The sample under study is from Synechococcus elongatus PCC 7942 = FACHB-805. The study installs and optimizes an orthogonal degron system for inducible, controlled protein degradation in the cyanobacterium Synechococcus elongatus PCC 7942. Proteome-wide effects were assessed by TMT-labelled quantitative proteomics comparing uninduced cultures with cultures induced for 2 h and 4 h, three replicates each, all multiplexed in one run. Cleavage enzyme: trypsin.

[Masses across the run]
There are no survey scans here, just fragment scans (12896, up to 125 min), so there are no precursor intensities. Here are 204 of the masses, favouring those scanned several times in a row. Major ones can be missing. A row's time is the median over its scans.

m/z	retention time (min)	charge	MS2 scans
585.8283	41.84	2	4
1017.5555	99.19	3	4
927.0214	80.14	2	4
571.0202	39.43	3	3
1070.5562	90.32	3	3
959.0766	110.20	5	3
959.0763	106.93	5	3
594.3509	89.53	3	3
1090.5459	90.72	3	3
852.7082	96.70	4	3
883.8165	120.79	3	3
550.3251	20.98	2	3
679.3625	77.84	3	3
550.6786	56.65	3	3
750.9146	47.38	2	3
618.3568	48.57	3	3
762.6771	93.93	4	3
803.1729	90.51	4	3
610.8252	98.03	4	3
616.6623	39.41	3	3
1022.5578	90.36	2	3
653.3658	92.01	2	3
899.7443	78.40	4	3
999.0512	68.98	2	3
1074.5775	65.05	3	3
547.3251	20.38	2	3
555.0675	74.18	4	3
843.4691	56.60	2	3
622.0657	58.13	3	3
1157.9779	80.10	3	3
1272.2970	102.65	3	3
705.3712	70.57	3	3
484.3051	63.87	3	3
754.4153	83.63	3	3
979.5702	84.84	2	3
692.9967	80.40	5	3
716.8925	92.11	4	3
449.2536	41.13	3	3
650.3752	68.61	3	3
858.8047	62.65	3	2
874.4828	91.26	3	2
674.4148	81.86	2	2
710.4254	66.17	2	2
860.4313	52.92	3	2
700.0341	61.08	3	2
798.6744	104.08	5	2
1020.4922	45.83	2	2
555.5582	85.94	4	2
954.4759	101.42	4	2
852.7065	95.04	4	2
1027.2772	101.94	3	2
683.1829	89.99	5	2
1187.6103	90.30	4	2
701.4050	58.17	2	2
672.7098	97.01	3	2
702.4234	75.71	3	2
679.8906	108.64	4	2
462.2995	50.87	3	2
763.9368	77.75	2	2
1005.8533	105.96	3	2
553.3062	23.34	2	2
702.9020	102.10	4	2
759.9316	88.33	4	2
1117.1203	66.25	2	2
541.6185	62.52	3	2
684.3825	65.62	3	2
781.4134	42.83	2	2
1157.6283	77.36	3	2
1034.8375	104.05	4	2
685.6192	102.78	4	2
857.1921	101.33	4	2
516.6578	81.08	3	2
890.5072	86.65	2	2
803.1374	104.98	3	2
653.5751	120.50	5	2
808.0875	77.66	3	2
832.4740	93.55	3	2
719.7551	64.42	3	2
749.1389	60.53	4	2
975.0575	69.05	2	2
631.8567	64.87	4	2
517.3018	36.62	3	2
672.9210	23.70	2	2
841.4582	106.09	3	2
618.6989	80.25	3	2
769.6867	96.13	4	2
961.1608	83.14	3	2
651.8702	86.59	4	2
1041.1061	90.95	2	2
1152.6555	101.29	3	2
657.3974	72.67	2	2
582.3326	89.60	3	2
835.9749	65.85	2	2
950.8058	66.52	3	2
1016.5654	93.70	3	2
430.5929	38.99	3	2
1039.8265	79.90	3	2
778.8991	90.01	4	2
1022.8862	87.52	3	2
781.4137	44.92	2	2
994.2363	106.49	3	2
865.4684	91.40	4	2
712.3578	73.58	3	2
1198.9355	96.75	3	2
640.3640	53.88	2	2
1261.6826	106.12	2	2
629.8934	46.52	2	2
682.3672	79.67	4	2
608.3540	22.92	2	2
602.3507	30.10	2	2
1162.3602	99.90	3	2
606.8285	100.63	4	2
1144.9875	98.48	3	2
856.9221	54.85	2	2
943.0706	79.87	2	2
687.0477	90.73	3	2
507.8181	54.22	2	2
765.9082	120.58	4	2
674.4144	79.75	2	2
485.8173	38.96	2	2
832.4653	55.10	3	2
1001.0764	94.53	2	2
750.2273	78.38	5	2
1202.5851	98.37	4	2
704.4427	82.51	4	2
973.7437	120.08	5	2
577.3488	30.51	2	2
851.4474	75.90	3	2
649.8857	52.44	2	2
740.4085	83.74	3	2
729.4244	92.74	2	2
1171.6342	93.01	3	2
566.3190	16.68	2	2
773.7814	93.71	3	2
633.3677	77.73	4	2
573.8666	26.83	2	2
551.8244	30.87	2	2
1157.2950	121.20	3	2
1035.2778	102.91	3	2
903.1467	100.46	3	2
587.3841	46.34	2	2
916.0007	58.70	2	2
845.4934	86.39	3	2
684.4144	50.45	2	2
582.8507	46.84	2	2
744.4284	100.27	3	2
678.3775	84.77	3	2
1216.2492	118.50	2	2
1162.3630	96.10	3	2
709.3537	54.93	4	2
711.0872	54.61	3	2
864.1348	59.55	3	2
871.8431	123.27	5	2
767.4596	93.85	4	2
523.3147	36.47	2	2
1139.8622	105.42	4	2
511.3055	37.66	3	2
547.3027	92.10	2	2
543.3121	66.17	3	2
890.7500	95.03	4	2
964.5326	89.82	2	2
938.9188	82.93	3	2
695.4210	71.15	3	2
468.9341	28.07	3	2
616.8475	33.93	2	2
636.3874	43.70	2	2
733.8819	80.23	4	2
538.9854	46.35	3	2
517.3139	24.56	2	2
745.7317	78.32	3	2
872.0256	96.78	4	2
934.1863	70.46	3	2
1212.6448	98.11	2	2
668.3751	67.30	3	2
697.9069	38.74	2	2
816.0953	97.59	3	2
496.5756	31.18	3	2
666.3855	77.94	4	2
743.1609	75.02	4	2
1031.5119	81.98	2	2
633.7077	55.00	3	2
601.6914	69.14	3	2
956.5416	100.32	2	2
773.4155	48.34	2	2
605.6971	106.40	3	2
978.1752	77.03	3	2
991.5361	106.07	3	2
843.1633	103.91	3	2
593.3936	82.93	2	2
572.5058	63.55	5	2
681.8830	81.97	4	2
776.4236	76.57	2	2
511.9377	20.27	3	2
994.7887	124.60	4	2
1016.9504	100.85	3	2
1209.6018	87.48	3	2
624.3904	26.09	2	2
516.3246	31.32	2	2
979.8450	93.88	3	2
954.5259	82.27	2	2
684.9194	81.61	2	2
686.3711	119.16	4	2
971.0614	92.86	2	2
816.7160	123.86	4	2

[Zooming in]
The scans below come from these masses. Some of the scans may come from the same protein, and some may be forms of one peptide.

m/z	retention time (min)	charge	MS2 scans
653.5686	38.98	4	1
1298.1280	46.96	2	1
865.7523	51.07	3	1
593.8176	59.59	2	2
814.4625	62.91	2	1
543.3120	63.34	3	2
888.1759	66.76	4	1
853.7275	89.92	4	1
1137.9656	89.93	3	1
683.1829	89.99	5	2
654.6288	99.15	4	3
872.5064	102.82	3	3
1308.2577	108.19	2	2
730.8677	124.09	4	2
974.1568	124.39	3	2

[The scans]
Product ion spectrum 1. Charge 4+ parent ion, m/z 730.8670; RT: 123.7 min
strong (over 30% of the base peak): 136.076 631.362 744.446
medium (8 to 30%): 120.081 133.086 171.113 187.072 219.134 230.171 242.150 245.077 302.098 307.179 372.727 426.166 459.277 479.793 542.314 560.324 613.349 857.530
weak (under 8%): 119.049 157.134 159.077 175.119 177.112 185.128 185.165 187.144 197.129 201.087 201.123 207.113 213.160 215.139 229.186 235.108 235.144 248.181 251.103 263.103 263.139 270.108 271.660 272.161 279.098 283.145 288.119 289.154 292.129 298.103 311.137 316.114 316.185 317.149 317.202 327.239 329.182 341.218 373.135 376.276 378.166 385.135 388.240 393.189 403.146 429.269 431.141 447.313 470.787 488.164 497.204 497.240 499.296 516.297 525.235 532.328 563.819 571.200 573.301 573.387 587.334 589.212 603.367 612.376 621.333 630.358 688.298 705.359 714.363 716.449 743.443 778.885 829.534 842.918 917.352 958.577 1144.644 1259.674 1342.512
Fragment ions:
* 219.134 = y2
* 317.202 = b1
* 388.240 = b2
* 459.277 = b3
* 560.324 = b4
* 631.362 = b5
* 744.446 = b6
* 857.530 = b7
* 958.577 = b8
* 1144.644 = b10
* 1259.674 = b11
* 201.123 = y2-18
* 272.161 = y3-18
* 329.182 = y4-18
* 542.314 = b4-18
* 613.349 = b5-18
* 532.328 = a4
* 603.367 = a5
* 716.449 = a6
* 829.534 = a7
* 157.134 = int. AL-28
* 159.077 = int. TG
* 171.113 = int. IG
* 185.128 = int. AL
* 185.165 = int. VI-28
* 187.072 = int. GE
* 187.144 = int. LT-28
* 197.129 = int. LT-18
* 201.087 = int. EA
* 207.113 = int. AY-28
* 213.160 = int. VI
* 215.139 = int. LT
* 235.108 = int. AY
* 235.144 = int. YV-28
* 242.150 = int. IGA
* 245.077 = int. ED
* 251.103 = int. DY-28
* 263.103 = int. FD
* 263.139 = int. YV
* 270.108 = int. TGE-18
* 279.098 = int. DY
* 283.145 = int. YF-28
* 288.119 = int. TGE
* 292.129 = int. GAY
* 298.103 = int. EDA-18
* 302.098 = int. GED
* 311.137 = int. YF
* 316.114 = int. EDA
* 341.218 = int. VIGA
* 373.135 = int. GEDA
* 378.166 = int. DYV
* 403.146 = int. TGED
* 426.166 = int. YFD
* 431.141 = int. EDAD
* 497.204 = int. AYFD
* 525.235 = int. FDYV
* 120.081 = immonium F
* 136.076 = immonium Y
* 230.171 = tag ion
ID: (tmt)-SAATALLTGEDADEAGAYFDYVIGALS
Certainty: probable
From: Allophycocyanin alpha chain (apcA, P06112)

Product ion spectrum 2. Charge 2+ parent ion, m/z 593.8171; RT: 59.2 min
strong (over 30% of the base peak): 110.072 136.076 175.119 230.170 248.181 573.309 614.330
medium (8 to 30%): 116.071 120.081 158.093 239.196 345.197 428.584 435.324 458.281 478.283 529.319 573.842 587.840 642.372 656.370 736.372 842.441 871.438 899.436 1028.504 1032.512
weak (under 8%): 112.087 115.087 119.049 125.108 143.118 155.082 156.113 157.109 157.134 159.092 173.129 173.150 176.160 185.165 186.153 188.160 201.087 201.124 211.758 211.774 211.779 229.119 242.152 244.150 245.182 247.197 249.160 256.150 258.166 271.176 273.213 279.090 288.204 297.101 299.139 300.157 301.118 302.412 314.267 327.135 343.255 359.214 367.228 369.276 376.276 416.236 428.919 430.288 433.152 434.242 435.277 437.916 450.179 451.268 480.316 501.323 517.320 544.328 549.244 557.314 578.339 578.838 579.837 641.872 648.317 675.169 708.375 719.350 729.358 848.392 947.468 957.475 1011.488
Fragment ions:
* 175.119 = y1
* 288.204 = y2
* 451.268 = y3
* 614.330 = y4
* 729.358 = y5
* 842.441 = y6
* 345.197 = b1
* 458.281 = b2
* 573.309 = b3
* 736.372 = b4
* 899.436 = b5
* 157.109 = y1-18
* 158.093 = y1-17
* 271.176 = y2-17
* 434.242 = y3-17
* 430.288 = a2
* 708.375 = a4
* 871.438 = a5
* 112.087 = immonium R-17
* 136.076 = immonium Y
* 230.170 = tag ion
ID: (tmt)-DLDYYLR
Certainty: secure
From: Allophycocyanin alpha chain (apcA, P06112)

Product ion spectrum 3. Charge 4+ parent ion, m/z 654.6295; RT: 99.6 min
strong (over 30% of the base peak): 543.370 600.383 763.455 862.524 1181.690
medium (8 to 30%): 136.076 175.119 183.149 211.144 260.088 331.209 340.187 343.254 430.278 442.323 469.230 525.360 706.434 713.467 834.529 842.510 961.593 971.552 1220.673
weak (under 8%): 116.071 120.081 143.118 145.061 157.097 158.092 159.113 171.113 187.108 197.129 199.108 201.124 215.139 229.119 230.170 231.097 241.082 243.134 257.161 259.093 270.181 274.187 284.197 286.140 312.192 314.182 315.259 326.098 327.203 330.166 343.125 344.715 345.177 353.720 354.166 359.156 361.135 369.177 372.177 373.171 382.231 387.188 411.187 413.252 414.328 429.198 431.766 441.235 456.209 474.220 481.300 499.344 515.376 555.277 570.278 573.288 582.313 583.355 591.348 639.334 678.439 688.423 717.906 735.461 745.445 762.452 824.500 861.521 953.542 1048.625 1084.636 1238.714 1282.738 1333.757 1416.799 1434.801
Fragment ions:
* 175.119 = y1
* 274.187 = y2
* 331.209 = y3
* 430.278 = y4
* 600.383 = y6
* 713.467 = y7
* 842.510 = y8
* 971.552 = y9
* 1084.636 = y10
* 1181.690 = y11
* 591.348 = y11^2
* 1282.738 = y12
* 343.254 = b1
* 442.323 = b2
* 543.370 = b3
* 706.434 = b4
* 763.455 = b5
* 862.524 = b6
* 961.593 = b7
* 1048.625 = b8
* 1220.673 = b10
* 1333.757 = b11
* 1434.801 = b12
* 158.092 = y1-17
* 257.161 = y2-17
* 314.182 = y3-17
* 413.252 = y4-17
* 583.355 = y6-17
* 824.500 = y8-18
* 953.542 = y9-18
* 525.360 = b3-18
* 688.423 = b4-18
* 745.445 = b5-18
* 1416.799 = b12-18
* 315.259 = a1
* 414.328 = a2
* 515.376 = a3
* 678.439 = a4
* 735.461 = a5
* 834.529 = a6
* 143.118 = int. IG-28
* 145.061 = int. SG
* 157.097 = int. GV
* 159.113 = int. VS-28
* 171.113 = int. IG
* 183.149 = int. PI-28
* 187.108 = int. VS
* 197.129 = int. IT-18
* 199.108 = int. TP
* 201.124 = int. VT
* 211.144 = int. PI
* 215.139 = int. IT
* 229.119 = int. DI
* 231.097 = int. EE-28
* 241.082 = int. EE-18
* 243.134 = int. IE
* 259.093 = int. EE
* 260.088 = int. SGD
* 270.181 = int. GIV
* 284.197 = int. IGI
* 286.140 = int. GDI
* 312.192 = int. ITP
* 327.203 = int. GIVG
* 330.166 = int. DIT
* 340.187 = int. PIE
* 354.166 = int. IEE-18
* 359.156 = int. VSGD
* 372.177 = int. IEE
* 373.171 = int. SGDI
* 387.188 = int. GDIT
* 429.198 = int. EEIG
* 441.235 = int. TPIE
* 469.230 = int. PIEE
* 582.313 = int. PIEEI
* 639.334 = int. PIEEIG
* 136.076 = immonium Y
* 230.170 = tag ion
ID: (tmt)-LVTYGVVSGDITPIEEIGIVGVR
Certainty: secure
From: Allophycocyanin alpha chain (apcA, P06112)

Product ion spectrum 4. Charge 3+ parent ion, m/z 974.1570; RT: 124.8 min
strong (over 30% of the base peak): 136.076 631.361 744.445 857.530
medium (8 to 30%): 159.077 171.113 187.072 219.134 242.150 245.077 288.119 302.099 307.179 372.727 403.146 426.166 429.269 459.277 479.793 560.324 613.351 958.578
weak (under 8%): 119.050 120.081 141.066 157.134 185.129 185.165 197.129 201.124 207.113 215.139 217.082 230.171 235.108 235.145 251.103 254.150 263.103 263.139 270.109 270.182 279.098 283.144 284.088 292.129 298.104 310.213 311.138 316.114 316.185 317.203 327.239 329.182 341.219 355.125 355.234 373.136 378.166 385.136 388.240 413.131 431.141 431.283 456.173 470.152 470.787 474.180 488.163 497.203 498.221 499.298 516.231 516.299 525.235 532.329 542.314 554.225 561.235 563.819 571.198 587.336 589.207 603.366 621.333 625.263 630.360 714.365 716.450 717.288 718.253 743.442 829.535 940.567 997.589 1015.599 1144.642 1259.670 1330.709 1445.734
The same neutral mass as scan 1, at another charge. Recurring here: that scan's b4, b5, b6, b7, b8, b10, b11 and y2.
Fragment ions:
* 219.134 = y2
* 317.203 = b1
* 388.240 = b2
* 459.277 = b3
* 560.324 = b4
* 631.361 = b5
* 744.445 = b6
* 857.530 = b7
* 958.578 = b8
* 1015.599 = b9
* 1144.642 = b10
* 1259.670 = b11
* 1330.709 = b12
* 1445.734 = b13
* 201.124 = y2-18
* 329.182 = y4-18
* 542.314 = b4-18
* 613.351 = b5-18
* 940.567 = b8-18
* 997.589 = b9-18
* 431.283 = a3
* 532.329 = a4
* 603.366 = a5
* 716.450 = a6
* 829.535 = a7
* 141.066 = int. TG-18
* 157.134 = int. AL-28
* 159.077 = int. TG
* 171.113 = int. IG
* 185.129 = int. AL
* 187.072 = int. GE
* 197.129 = int. LT-18
* 207.113 = int. AY-28
* 215.139 = int. LT
* 217.082 = int. ED-28
* 235.108 = int. AY
* 235.145 = int. YV-28
* 242.150 = int. IGA
* 245.077 = int. ED
* 251.103 = int. DY-28
* 263.103 = int. FD
* 263.139 = int. YV
* 270.109 = int. TGE-18
* 270.182 = int. VIG
* 279.098 = int. DY
* 283.144 = int. YF-28
* 284.088 = int. GED-18
* 288.119 = int. TGE
* 292.129 = int. GAY
* 298.104 = int. EDA-18
* 302.099 = int. GED
* 311.138 = int. YF
* 316.114 = int. EDA
* 341.219 = int. VIGA
* 355.234 = int. IGAL
* 373.136 = int. GEDA
* 378.166 = int. DYV
* 403.146 = int. TGED
* 426.166 = int. YFD
* 431.141 = int. EDAD
* 497.203 = int. AYFD
* 525.235 = int. FDYV
* 120.081 = immonium F
* 136.076 = immonium Y
* 230.171 = tag ion
ID: (tmt)-SAATALLTGEDADEAGAYFDYVIGALS
Certainty: probable
From: Allophycocyanin alpha chain (apcA, P06112)

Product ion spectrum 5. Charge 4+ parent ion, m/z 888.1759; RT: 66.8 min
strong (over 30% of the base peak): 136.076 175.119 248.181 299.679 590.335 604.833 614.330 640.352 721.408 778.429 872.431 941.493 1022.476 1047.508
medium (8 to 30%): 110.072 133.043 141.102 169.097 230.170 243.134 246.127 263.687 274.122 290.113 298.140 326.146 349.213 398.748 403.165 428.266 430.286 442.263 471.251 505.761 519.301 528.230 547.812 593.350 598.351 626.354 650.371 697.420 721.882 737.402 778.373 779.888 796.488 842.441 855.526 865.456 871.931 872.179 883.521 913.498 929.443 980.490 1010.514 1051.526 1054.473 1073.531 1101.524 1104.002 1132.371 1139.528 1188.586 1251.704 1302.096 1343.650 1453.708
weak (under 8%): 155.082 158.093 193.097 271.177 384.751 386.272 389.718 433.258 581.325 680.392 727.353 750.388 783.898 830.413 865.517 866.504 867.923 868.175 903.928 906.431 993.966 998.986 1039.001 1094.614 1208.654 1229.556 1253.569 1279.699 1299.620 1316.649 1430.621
Compared with scan 2, this peptide measures about 2363.05 Da heavier. Recurring here: scan 2's y1, y4 and y6.
Fragment ions:
* 175.119 = y1
* 614.330 = y4
* 842.441 = y6
* 779.888 = y12^2
* 830.413 = y13^2
* 903.928 = y14^2
* 1054.473 = y17^2
* 386.272 = b1
* 598.351 = b3
* 299.679 = b3^2
* 697.420 = b4
* 349.213 = b4^2
* 796.488 = b5
* 398.748 = b5^2
* 883.521 = b6
* 442.263 = b6^2
* 519.301 = b8^2
* 1094.614 = b9
* 547.812 = b9^2
* 1208.654 = b10
* 604.833 = b10^2
* 1279.699 = b11
* 640.352 = b11^2
* 721.882 = b12^2
* 750.388 = b13^2
* 872.431 = b15^2
* 158.093 = y1-17
* 271.177 = y2-17
* 871.931 = y14-64^2
* 1022.476 = y17-64^2
* 581.325 = b3-17
* 680.392 = b4-17
* 865.517 = b6-18
* 433.258 = b6-18^2
* 855.526 = a6
* 1251.704 = a11
* 872.179 = precursor-64^4
* 326.146 = int. PGGN
* 133.043 = immonium C(cam)
* 136.076 = immonium Y
* 230.170 = tag ion
ID: (tmt)-RPDVVSPGGNAYGEDM(ox)TATC(cam)LRDLDYYLR
Certainty: secure
From: Allophycocyanin alpha chain (apcA, P06112)

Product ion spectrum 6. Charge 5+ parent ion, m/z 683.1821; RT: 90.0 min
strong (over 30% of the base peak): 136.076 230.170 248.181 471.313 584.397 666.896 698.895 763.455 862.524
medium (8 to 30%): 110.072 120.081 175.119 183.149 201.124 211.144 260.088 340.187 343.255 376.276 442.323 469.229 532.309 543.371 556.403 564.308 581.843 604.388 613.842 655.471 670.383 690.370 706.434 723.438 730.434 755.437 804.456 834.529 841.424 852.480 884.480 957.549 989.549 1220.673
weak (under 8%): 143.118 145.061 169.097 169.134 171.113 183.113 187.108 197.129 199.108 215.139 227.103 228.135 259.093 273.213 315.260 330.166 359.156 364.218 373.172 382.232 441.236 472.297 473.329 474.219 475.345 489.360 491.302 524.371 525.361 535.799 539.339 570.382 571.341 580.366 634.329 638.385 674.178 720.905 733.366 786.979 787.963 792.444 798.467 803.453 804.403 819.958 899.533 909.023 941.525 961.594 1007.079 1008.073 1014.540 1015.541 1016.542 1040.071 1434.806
Relative to scan 3, the neutral mass is about 796.39 Da heavier. Recurring here: scan 3's b2, b3, b4, b5, b6, b7, b10 and b12. Moved by the same mass, divided by the ion's charge: that scan's y11^2 to 989.549 (y15^2 here).
Fragment ions:
* 376.276 = y1
* 539.339 = y2
* 535.799 = y6^2
* 564.308 = y7^2
* 613.842 = y8^2
* 670.383 = y9^2
* 698.895 = y10^2
* 755.437 = y11^2
* 819.958 = y12^2
* 884.480 = y13^2
* 989.549 = y15^2
* 1040.071 = y16^2
* 343.255 = b1
* 442.323 = b2
* 543.371 = b3
* 706.434 = b4
* 763.455 = b5
* 862.524 = b6
* 961.594 = b7
* 1220.673 = b10
* 1434.806 = b12
* 532.309 = y7-64^2
* 581.843 = y8-64^2
* 638.385 = y9-64^2
* 666.896 = y10-64^2
* 723.438 = y11-64^2
* 787.963 = y12-64^2
* 852.480 = y13-64^2
* 957.549 = y15-64^2
* 1008.073 = y16-64^2
* 525.361 = b3-18
* 315.260 = a1
* 834.529 = a6
* 260.088 = int. SGD
* 330.166 = int. DIT
* 340.187 = int. PIE
* 359.156 = int. VSGD
* 373.172 = int. SGDI
* 441.236 = int. TPIE
* 469.229 = int. PIEE
* 136.076 = immonium Y
* 230.170 = tag ion
ID: (tmt)-LVTYGVVSGDITPIEEIGIVGVREM(ox)YK(tmt)
Certainty: secure
From: Allophycocyanin alpha chain (apcA, P06112)
Another precursor seems to contribute: (tmt)-MTVELINPIAIEQGMR, charge 3, m/z 682.04; its peaks: y1 175.119, b4 690.370, y6 733.366, b5 803.453, y7 804.403, y9 1014.540

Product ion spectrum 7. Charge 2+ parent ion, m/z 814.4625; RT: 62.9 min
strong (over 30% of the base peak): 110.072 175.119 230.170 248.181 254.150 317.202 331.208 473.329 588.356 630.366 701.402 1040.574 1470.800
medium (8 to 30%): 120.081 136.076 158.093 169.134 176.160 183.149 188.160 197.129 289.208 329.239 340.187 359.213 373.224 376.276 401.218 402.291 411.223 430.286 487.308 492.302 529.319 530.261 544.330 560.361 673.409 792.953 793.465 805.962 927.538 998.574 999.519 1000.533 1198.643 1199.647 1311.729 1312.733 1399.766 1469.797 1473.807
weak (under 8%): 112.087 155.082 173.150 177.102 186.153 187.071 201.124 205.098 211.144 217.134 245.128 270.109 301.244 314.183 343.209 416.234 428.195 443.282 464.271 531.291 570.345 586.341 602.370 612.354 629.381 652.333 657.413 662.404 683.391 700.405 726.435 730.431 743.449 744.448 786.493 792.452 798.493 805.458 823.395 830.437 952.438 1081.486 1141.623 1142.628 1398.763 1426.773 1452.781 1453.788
Fragment ions:
* 175.119 = y1
* 331.208 = y3
* 531.291 = y5
* 701.402 = y7
* 830.437 = y8
* 1040.574 = y10
* 1141.623 = y11
* 1198.643 = y12
* 1311.729 = y13
* 317.202 = b1
* 430.286 = b2
* 487.308 = b3
* 588.356 = b4
* 798.493 = b6
* 927.538 = b7
* 998.574 = b8
* 158.093 = y1-17
* 314.183 = y3-17
* 683.391 = y7-18
* 570.345 = b4-18
* 289.208 = a1
* 402.291 = a2
* 560.361 = a4
* 805.458 = precursor-18^2
* 340.187 = int. PIE
* 411.223 = int. PIEA
* 112.087 = immonium R-17
* 230.170 = tag ion
* 1199.647 = y12 isotope
* 1312.733 = y13 isotope
ID: (tmt)-SLGTPIEAVAEGVR
Certainty: secure
From: Allophycocyanin alpha chain (apcA, P06112)

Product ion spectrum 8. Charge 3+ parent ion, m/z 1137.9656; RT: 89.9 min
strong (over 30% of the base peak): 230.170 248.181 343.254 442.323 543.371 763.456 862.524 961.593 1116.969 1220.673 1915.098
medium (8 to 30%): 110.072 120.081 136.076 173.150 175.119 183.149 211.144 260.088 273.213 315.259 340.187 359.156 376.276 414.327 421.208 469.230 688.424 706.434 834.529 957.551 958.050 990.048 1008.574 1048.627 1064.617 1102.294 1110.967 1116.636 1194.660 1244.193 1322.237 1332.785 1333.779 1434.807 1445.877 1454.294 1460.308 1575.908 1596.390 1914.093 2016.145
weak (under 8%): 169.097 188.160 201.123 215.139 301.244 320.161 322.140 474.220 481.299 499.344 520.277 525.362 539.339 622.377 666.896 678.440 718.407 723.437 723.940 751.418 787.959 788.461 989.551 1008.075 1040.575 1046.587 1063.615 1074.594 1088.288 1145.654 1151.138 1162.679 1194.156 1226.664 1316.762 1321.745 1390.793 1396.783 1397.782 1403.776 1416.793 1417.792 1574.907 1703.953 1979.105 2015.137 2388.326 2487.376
The same neutral mass as scan 6, at another charge and at about the same time. Shared peaks include that scan's b5, b6, b7, b10, b12, y1, y2 and y15^2.
Fragment ions:
* 376.276 = y1
* 539.339 = y2
* 1396.783 = y10
* 989.551 = y15^2
* 343.254 = b1
* 442.323 = b2
* 543.371 = b3
* 706.434 = b4
* 763.456 = b5
* 862.524 = b6
* 961.593 = b7
* 1048.627 = b8
* 1220.673 = b10
* 1434.807 = b12
* 622.377 = y3-64
* 751.418 = y4-64
* 1063.615 = y7-64
* 1162.679 = y8-64
* 1321.745 = y9-18
* 1332.785 = y10-64
* 1445.877 = y11-64
* 1574.907 = y12-64
* 1703.953 = y13-64
* 1914.093 = y15-64
* 957.551 = y15-64^2
* 2015.137 = y16-64
* 525.362 = b3-18
* 688.424 = b4-18
* 1416.793 = b12-18
* 315.259 = a1
* 414.327 = a2
* 678.440 = a4
* 834.529 = a6
* 1116.636 = precursor-64^3
* 260.088 = int. SGD
* 320.161 = int. YGV
* 322.140 = int. TYG
* 340.187 = int. PIE
* 359.156 = int. VSGD
* 421.208 = int. VTYG
* 469.230 = int. PIEE
* 136.076 = immonium Y
* 230.170 = tag ion
* 958.050 = y15-64^2 isotope
* 990.048 = y15^2 isotope
* 1333.779 = y10-64 isotope
* 1397.782 = y10 isotope
* 1417.792 = b12-18 isotope
* 1575.908 = y12-64 isotope
* 1915.098 = y15-64 isotope
* 2016.145 = y16-64 isotope
ID: (tmt)-LVTYGVVSGDITPIEEIGIVGVREM(ox)YK(tmt)
Certainty: secure
From: Allophycocyanin alpha chain (apcA, P06112)

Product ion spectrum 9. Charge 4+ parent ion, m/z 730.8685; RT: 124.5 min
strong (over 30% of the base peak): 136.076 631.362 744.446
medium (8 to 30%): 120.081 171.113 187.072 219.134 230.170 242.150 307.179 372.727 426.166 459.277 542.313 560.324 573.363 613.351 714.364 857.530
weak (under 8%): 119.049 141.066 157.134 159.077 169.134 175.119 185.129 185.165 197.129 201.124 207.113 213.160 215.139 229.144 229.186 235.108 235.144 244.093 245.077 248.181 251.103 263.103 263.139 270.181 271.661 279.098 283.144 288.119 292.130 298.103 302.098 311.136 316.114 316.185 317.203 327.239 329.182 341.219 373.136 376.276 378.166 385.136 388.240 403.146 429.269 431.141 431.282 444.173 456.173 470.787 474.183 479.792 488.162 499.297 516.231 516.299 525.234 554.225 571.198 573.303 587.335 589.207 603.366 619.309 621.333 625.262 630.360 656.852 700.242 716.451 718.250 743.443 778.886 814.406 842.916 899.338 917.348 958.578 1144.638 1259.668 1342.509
Same neutral mass as scan 4, in a different charge state and at about the same time. The peaks in common include that scan's b4, b5, b6, b7, b8, b10, b11 and y2.
Fragment ions:
* 219.134 = y2
* 317.203 = b1
* 388.240 = b2
* 459.277 = b3
* 560.324 = b4
* 631.362 = b5
* 744.446 = b6
* 857.530 = b7
* 958.578 = b8
* 1144.638 = b10
* 1259.668 = b11
* 201.124 = y2-18
* 329.182 = y4-18
* 542.313 = b4-18
* 613.351 = b5-18
* 431.282 = a3
* 603.366 = a5
* 716.451 = a6
* 141.066 = int. TG-18
* 157.134 = int. AL-28
* 159.077 = int. TG
* 171.113 = int. IG
* 185.129 = int. AL
* 185.165 = int. VI-28
* 187.072 = int. GE
* 197.129 = int. LT-18
* 207.113 = int. AY-28
* 213.160 = int. VI
* 215.139 = int. LT
* 235.108 = int. AY
* 235.144 = int. YV-28
* 242.150 = int. IGA
* 245.077 = int. ED
* 251.103 = int. DY-28
* 263.103 = int. FD
* 263.139 = int. YV
* 270.181 = int. VIG
* 279.098 = int. DY
* 283.144 = int. YF-28
* 288.119 = int. TGE
* 292.130 = int. GAY
* 298.103 = int. EDA-18
* 302.098 = int. GED
* 311.136 = int. YF
* 316.114 = int. EDA
* 341.219 = int. VIGA
* 373.136 = int. GEDA
* 378.166 = int. DYV
* 403.146 = int. TGED
* 426.166 = int. YFD
* 431.141 = int. EDAD
* 525.234 = int. FDYV
* 120.081 = immonium F
* 136.076 = immonium Y
* 230.170 = tag ion
ID: (tmt)-SAATALLTGEDADEAGAYFDYVIGALS
Certainty: probable
From: Allophycocyanin alpha chain (apcA, P06112)

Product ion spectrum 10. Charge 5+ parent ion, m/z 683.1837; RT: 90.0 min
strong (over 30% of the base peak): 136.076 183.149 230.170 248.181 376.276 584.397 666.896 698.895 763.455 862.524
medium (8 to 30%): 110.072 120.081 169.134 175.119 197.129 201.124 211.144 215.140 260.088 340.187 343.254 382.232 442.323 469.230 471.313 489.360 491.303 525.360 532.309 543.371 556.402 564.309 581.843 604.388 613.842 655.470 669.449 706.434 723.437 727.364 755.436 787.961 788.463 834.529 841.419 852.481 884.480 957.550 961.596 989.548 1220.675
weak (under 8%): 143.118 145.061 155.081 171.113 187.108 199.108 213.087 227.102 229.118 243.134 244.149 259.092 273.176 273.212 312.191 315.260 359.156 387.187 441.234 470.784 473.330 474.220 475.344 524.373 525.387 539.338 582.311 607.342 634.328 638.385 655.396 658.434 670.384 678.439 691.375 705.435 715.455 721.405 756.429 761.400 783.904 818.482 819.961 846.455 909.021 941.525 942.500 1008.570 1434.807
Same neutral mass as scan 8, in a different charge state and at about the same time. Recurring here: scan 8's b5, b6, b7, b10, b12, y1, y2 and y15^2.
Fragment ions:
* 376.276 = y1
* 539.338 = y2
* 564.309 = y7^2
* 613.842 = y8^2
* 670.384 = y9^2
* 698.895 = y10^2
* 755.436 = y11^2
* 819.961 = y12^2
* 884.480 = y13^2
* 989.548 = y15^2
* 343.254 = b1
* 442.323 = b2
* 543.371 = b3
* 706.434 = b4
* 763.455 = b5
* 862.524 = b6
* 961.596 = b7
* 1220.675 = b10
* 1434.807 = b12
* 532.309 = y7-64^2
* 581.843 = y8-64^2
* 638.385 = y9-64^2
* 666.896 = y10-64^2
* 723.437 = y11-64^2
* 787.961 = y12-64^2
* 852.481 = y13-64^2
* 957.550 = y15-64^2
* 525.360 = b3-18
* 315.260 = a1
* 678.439 = a4
* 834.529 = a6
* 260.088 = int. SGD
* 312.191 = int. ITP
* 340.187 = int. PIE
* 359.156 = int. VSGD
* 387.187 = int. GDIT
* 441.234 = int. TPIE
* 469.230 = int. PIEE
* 582.311 = int. PIEEI
* 136.076 = immonium Y
* 230.170 = tag ion
* 788.463 = y12-64^2 isotope
ID: (tmt)-LVTYGVVSGDITPIEEIGIVGVREM(ox)YK(tmt)
Certainty: secure
From: Allophycocyanin alpha chain (apcA, P06112)

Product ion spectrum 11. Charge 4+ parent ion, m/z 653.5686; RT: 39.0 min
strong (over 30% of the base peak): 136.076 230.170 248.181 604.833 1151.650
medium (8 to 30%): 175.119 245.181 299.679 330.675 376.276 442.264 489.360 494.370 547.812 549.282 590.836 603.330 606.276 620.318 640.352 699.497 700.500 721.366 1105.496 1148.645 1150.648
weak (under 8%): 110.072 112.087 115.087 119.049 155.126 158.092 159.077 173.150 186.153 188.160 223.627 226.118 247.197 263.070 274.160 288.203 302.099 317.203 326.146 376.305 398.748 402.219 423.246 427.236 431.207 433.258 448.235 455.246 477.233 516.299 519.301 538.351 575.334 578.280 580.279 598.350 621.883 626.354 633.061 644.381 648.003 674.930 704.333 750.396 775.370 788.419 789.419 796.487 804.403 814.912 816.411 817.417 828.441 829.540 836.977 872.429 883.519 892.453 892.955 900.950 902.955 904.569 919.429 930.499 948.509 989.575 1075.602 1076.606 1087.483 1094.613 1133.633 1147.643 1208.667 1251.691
Against scan 5, the neutral mass is about 938.43 Da lighter. Recurring here: scan 5's b9, b9^2, b10, b10^2, b11^2, b13^2, b15^2 and y1.
Fragment ions:
* 175.119 = y1
* 288.203 = y2
* 448.235 = y3
* 549.282 = y4
* 620.318 = y5
* 721.366 = y6
* 598.350 = b3
* 299.679 = b3^2
* 796.487 = b5
* 398.748 = b5^2
* 883.519 = b6
* 442.264 = b6^2
* 519.301 = b8^2
* 1094.613 = b9
* 547.812 = b9^2
* 1208.667 = b10
* 604.833 = b10^2
* 640.352 = b11^2
* 750.396 = b13^2
* 814.912 = b14^2
* 872.429 = b15^2
* 158.092 = y1-17
* 431.207 = y3-17
* 704.333 = y6-17
* 804.403 = y7-64
* 919.429 = y8-64
* 1105.496 = y10-64
* 433.258 = b6-18^2
* 1076.606 = b9-18
* 302.099 = int. GED
* 326.146 = int. PGGN
* 112.087 = immonium R-17
* 136.076 = immonium Y
* 230.170 = tag ion
ID: (tmt)-RPDVVSPGGNAYGEDM(ox)TATC(cam)LR
Certainty: secure
From: Allophycocyanin alpha chain (apcA, P06112)

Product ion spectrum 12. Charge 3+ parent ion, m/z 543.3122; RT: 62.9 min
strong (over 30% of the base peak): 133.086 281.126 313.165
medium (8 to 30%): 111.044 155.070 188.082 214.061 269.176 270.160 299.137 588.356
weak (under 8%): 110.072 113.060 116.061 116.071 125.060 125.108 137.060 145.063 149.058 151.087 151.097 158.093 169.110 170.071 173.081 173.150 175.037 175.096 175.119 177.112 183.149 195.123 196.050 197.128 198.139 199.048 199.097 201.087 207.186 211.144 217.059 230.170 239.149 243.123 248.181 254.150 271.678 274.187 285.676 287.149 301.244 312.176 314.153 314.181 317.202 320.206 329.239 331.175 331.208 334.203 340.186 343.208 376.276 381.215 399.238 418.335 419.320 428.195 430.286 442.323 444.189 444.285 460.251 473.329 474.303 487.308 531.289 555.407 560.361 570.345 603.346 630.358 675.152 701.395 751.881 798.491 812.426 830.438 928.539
Same neutral mass as scan 7, at another charge and at about the same time. Recurring here: scan 7's b3, b4, b6, y1, y3, y5, y7 and y8.
Fragment ions:
* 175.119 = y1
* 274.187 = y2
* 331.208 = y3
* 460.251 = y4
* 531.289 = y5
* 630.358 = y6
* 701.395 = y7
* 830.438 = y8
* 381.215 = y11^3
* 317.202 = b1
* 430.286 = b2
* 487.308 = b3
* 588.356 = b4
* 798.491 = b6
* 158.093 = y1-17
* 314.181 = y3-17
* 812.426 = y8-18
* 570.345 = b4-18
* 560.361 = a4
* 230.170 = tag ion
ID: (tmt)-SLGTPIEAVAEGVR
Certainty: probable
From: Allophycocyanin alpha chain (apcA, P06112)

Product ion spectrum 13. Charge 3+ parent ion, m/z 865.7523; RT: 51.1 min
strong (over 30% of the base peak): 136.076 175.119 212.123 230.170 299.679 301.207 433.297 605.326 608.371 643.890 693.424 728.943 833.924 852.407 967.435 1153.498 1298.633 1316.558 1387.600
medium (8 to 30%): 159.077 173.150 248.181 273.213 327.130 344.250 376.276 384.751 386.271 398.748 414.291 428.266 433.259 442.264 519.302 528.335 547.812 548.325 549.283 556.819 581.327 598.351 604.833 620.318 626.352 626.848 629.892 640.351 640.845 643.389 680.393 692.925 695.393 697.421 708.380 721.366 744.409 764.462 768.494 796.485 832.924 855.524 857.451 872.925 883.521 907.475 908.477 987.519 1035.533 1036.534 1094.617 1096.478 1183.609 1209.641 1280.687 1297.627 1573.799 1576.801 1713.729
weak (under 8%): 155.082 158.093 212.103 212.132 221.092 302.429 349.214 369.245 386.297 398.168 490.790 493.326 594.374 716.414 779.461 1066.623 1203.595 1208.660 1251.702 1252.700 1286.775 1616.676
Compared with scan 11, this peptide measures about 16.01 Da lighter. Recurring here: scan 11's b9^2, b10, b10^2, b11^2, y1, y4, y5 and y6.
Fragment ions:
* 175.119 = y1
* 549.283 = y4
* 620.318 = y5
* 721.366 = y6
* 852.407 = y7
* 967.435 = y8
* 1096.478 = y9
* 1153.498 = y10
* 1316.558 = y11
* 1387.600 = y12
* 386.271 = b1
* 598.351 = b3
* 299.679 = b3^2
* 697.421 = b4
* 349.214 = b4^2
* 796.485 = b5
* 398.748 = b5^2
* 883.521 = b6
* 442.264 = b6^2
* 490.790 = b7^2
* 519.302 = b8^2
* 1094.617 = b9
* 547.812 = b9^2
* 1208.660 = b10
* 604.833 = b10^2
* 640.351 = b11^2
* 158.093 = y1-17
* 581.327 = b3-17
* 680.393 = b4-17
* 779.461 = b5-17
* 433.259 = b6-18^2
* 768.494 = a5
* 855.524 = a6
* 1066.623 = a9
* 212.103 = int. PGG
* 136.076 = immonium Y
* 230.170 = tag ion
ID: (tmt)-RPDVVSPGGNAYGEDMTATC(cam)LR
Certainty: secure
From: Allophycocyanin alpha chain (apcA, P06112)

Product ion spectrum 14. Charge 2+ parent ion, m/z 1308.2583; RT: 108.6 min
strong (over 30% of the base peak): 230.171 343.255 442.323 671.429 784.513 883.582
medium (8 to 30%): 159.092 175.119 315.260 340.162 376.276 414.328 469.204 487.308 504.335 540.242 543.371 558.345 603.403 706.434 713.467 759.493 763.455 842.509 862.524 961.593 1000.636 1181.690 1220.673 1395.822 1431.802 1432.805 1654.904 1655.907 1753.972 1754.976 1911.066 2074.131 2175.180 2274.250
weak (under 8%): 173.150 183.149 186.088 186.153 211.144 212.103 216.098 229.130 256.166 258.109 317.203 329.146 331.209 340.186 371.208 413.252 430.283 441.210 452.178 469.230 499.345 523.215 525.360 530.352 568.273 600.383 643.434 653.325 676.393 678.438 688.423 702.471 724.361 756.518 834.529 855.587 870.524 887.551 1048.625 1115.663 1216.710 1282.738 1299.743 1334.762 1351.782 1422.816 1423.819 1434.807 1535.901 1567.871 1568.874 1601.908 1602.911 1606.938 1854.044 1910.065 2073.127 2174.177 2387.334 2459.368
Same neutral mass as scan 3, in a different charge state, but 9 min later. The peaks in common include scan 3's b12, y1, y3, y6, y7, y8, y11 and y12.
Fragment ions:
* 175.119 = y1
* 331.209 = y3
* 600.383 = y6
* 713.467 = y7
* 842.509 = y8
* 1181.690 = y11
* 1282.738 = y12
* 1395.822 = y13
* 1567.871 = y15
* 1654.904 = y16
* 1753.972 = y17
* 1910.065 = y19
* 2174.177 = y21
* 343.255 = b1
* 442.323 = b2
* 543.371 = b3
* 706.434 = b4
* 763.455 = b5
* 862.524 = b6
* 961.593 = b7
* 1048.625 = b8
* 1220.673 = b10
* 1434.807 = b12
* 2073.127 = b18
* 413.252 = y4-17
* 525.360 = b3-18
* 688.423 = b4-18
* 315.260 = a1
* 414.328 = a2
* 678.438 = a4
* 834.529 = a6
* 1299.743 = precursor-17^2
* 256.166 = int. GVV
* 340.186 = int. PIE
* 469.230 = int. PIEE
* 230.171 = tag ion
* 1568.874 = y15 isotope
* 1655.907 = y16 isotope
* 1754.976 = y17 isotope
* 1911.066 = y19 isotope
* 2074.131 = b18 isotope
ID: (tmt)-LVTYGVVSGDITPIEEIGIVGVR
Certainty: probable
From: Allophycocyanin alpha chain (apcA, P06112)

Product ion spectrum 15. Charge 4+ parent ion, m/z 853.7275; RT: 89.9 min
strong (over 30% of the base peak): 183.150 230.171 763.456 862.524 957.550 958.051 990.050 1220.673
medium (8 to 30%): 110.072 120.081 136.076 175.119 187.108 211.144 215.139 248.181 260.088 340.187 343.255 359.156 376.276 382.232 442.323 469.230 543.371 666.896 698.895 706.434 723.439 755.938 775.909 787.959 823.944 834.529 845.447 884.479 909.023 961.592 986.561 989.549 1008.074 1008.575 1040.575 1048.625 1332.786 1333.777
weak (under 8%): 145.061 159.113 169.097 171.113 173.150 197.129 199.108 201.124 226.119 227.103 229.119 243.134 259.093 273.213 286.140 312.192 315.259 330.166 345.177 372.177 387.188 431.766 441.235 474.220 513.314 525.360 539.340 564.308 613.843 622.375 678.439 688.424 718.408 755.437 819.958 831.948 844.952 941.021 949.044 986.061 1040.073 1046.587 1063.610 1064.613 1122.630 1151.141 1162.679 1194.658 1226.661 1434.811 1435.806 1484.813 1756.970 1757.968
Same neutral mass as scan 10, at another charge and at about the same time. Shared peaks include that scan's y2, y7^2, y8^2, y10^2, y11^2, y12^2, y13^2 and y15^2.
Fragment ions:
* 376.276 = y1
* 539.340 = y2
* 564.308 = y7^2
* 613.843 = y8^2
* 698.895 = y10^2
* 755.437 = y11^2
* 819.958 = y12^2
* 884.479 = y13^2
* 941.021 = y14^2
* 989.549 = y15^2
* 1040.073 = y16^2
* 343.255 = b1
* 442.323 = b2
* 543.371 = b3
* 706.434 = b4
* 763.456 = b5
* 862.524 = b6
* 961.592 = b7
* 1048.625 = b8
* 1220.673 = b10
* 1434.811 = b12
* 622.375 = y3-64
* 1063.610 = y7-64
* 1162.679 = y8-64
* 1332.786 = y10-64
* 666.896 = y10-64^2
* 723.439 = y11-64^2
* 787.959 = y12-64^2
* 909.023 = y14-64^2
* 957.550 = y15-64^2
* 1008.074 = y16-64^2
* 525.360 = b3-18
* 688.424 = b4-18
* 315.259 = a1
* 678.439 = a4
* 834.529 = a6
* 260.088 = int. SGD
* 286.140 = int. GDI
* 312.192 = int. ITP
* 330.166 = int. DIT
* 340.187 = int. PIE
* 359.156 = int. VSGD
* 372.177 = int. IEE
* 387.188 = int. GDIT
* 441.235 = int. TPIE
* 469.230 = int. PIEE
* 136.076 = immonium Y
* 230.171 = tag ion
* 755.938 = y11^2 isotope
* 958.051 = y15-64^2 isotope
* 990.050 = y15^2 isotope
* 1008.575 = y16-64^2 isotope
* 1040.575 = y16^2 isotope
* 1064.613 = y7-64 isotope
* 1435.806 = b12 isotope
ID: (tmt)-LVTYGVVSGDITPIEEIGIVGVREM(ox)YK(tmt)
Certainty: secure
From: Allophycocyanin alpha chain (apcA, P06112)

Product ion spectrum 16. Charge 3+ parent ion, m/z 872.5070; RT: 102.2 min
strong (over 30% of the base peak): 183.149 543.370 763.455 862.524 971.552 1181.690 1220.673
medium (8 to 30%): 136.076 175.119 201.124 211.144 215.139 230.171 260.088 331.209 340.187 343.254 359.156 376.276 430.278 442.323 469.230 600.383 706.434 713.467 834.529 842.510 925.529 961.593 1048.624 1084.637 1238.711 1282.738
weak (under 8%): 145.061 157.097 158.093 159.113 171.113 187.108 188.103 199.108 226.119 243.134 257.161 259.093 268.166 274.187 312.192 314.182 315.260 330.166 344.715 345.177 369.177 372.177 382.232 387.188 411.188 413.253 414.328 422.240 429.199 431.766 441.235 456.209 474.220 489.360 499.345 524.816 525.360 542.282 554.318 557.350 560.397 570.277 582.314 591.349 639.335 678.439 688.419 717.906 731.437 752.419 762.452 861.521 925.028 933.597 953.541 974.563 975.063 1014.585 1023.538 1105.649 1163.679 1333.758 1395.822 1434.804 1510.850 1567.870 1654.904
Same neutral mass as scan 14, in a different charge state, but 6 min earlier. Shared peaks include that scan's y6, y7, y8, y11, y12, y13, y15 and y16.
Fragment ions:
* 175.119 = y1
* 274.187 = y2
* 331.209 = y3
* 430.278 = y4
* 600.383 = y6
* 713.467 = y7
* 842.510 = y8
* 971.552 = y9
* 1084.637 = y10
* 1181.690 = y11
* 591.349 = y11^2
* 1282.738 = y12
* 1395.822 = y13
* 1510.850 = y14
* 1567.870 = y15
* 1654.904 = y16
* 343.254 = b1
* 442.323 = b2
* 543.370 = b3
* 706.434 = b4
* 763.455 = b5
* 862.524 = b6
* 961.593 = b7
* 1048.624 = b8
* 1105.649 = b9
* 1220.673 = b10
* 1333.758 = b11
* 1434.804 = b12
* 158.093 = y1-17
* 257.161 = y2-17
* 314.182 = y3-17
* 413.253 = y4-17
* 953.541 = y9-18
* 1163.679 = y11-18
* 525.360 = b3-18
* 688.419 = b4-18
* 315.260 = a1
* 414.328 = a2
* 678.439 = a4
* 834.529 = a6
* 933.597 = a7
* 145.061 = int. SG
* 157.097 = int. GV
* 159.113 = int. VS-28
* 171.113 = int. IG
* 183.149 = int. PI-28
* 187.108 = int. VS
* 199.108 = int. TP
* 201.124 = int. VT
* 211.144 = int. PI
* 215.139 = int. IT
* 243.134 = int. IE
* 259.093 = int. EE
* 260.088 = int. SGD
* 312.192 = int. ITP
* 330.166 = int. DIT
* 340.187 = int. PIE
* 359.156 = int. VSGD
* 372.177 = int. IEE
* 387.188 = int. GDIT
* 429.199 = int. EEIG
* 441.235 = int. TPIE
* 469.230 = int. PIEE
* 582.314 = int. PIEEI
* 639.335 = int. PIEEIG
* 136.076 = immonium Y
* 230.171 = tag ion
ID: (tmt)-LVTYGVVSGDITPIEEIGIVGVR
Certainty: secure
From: Allophycocyanin alpha chain (apcA, P06112)

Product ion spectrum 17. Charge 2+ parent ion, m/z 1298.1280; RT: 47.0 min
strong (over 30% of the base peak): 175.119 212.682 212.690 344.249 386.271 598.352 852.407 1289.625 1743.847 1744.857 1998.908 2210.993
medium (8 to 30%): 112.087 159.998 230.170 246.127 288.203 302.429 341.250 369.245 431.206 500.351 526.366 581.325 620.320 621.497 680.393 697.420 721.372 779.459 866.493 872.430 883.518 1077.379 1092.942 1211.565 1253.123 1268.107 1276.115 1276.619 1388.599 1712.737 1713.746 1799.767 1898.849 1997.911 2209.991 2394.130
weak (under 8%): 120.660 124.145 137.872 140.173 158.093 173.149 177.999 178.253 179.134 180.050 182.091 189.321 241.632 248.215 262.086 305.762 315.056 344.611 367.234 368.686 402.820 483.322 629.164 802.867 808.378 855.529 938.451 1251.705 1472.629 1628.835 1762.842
Same neutral mass as scan 13, at another charge, but 4 min earlier. The peaks in common include scan 13's b1, b3, b4, b6, y1, y5, y6 and y7.
Fragment ions:
* 175.119 = y1
* 288.203 = y2
* 620.320 = y5
* 721.372 = y6
* 852.407 = y7
* 1712.737 = y16
* 1799.767 = y17
* 1898.849 = y18
* 1997.911 = y19
* 2209.991 = y21
* 386.271 = b1
* 483.322 = b2
* 598.352 = b3
* 697.420 = b4
* 883.518 = b6
* 1628.835 = b14
* 1743.847 = b15
* 872.430 = b15^2
* 158.093 = y1-17
* 431.206 = y3-17
* 581.325 = b3-17
* 680.393 = b4-17
* 779.459 = b5-17
* 866.493 = b6-17
* 855.529 = a6
* 1289.625 = precursor-17^2
* 262.086 = int. TC(cam)
* 112.087 = immonium R-17
* 230.170 = tag ion
* 1713.746 = y16 isotope
* 1744.857 = b15 isotope
ID: (tmt)-RPDVVSPGGNAYGEDMTATC(cam)LR
Certainty: secure
From: Allophycocyanin alpha chain (apcA, P06112)

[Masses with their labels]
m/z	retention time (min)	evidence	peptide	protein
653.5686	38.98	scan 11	(tmt)-RPDVVSPGGNAYGEDM(ox)TATC(cam)LR	apcA
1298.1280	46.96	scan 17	(tmt)-RPDVVSPGGNAYGEDMTATC(cam)LR	apcA
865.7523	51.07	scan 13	(tmt)-RPDVVSPGGNAYGEDMTATC(cam)LR	apcA
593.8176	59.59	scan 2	(tmt)-DLDYYLR	apcA
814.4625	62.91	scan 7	(tmt)-SLGTPIEAVAEGVR	apcA
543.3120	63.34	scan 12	(tmt)-SLGTPIEAVAEGVR	apcA
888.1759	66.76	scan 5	(tmt)-RPDVVSPGGNAYGEDM(ox)TATC(cam)LRDLDYYLR	apcA
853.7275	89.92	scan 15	(tmt)-LVTYGVVSGDITPIEEIGIVGVREM(ox)YK(tmt)	apcA
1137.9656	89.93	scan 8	(tmt)-LVTYGVVSGDITPIEEIGIVGVREM(ox)YK(tmt)	apcA
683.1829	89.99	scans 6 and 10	(tmt)-LVTYGVVSGDITPIEEIGIVGVREM(ox)YK(tmt)	apcA
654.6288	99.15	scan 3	(tmt)-LVTYGVVSGDITPIEEIGIVGVR	apcA
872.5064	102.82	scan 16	(tmt)-LVTYGVVSGDITPIEEIGIVGVR	apcA
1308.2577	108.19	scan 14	(tmt)-LVTYGVVSGDITPIEEIGIVGVR	apcA
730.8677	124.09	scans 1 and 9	(tmt)-SAATALLTGEDADEAGAYFDYVIGALS	apcA
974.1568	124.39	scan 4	(tmt)-SAATALLTGEDADEAGAYFDYVIGALS	apcA

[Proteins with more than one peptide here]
- Scans 1, 2, 3, 4, 5, 6, 7, 8, 9, 10, 11, 12, 13, 14, 15, 16 and 17: 7 peptides of Allophycocyanin alpha chain (apcA, P06112). These scans cover residues 62-131 and 135-161 of its 161 residues.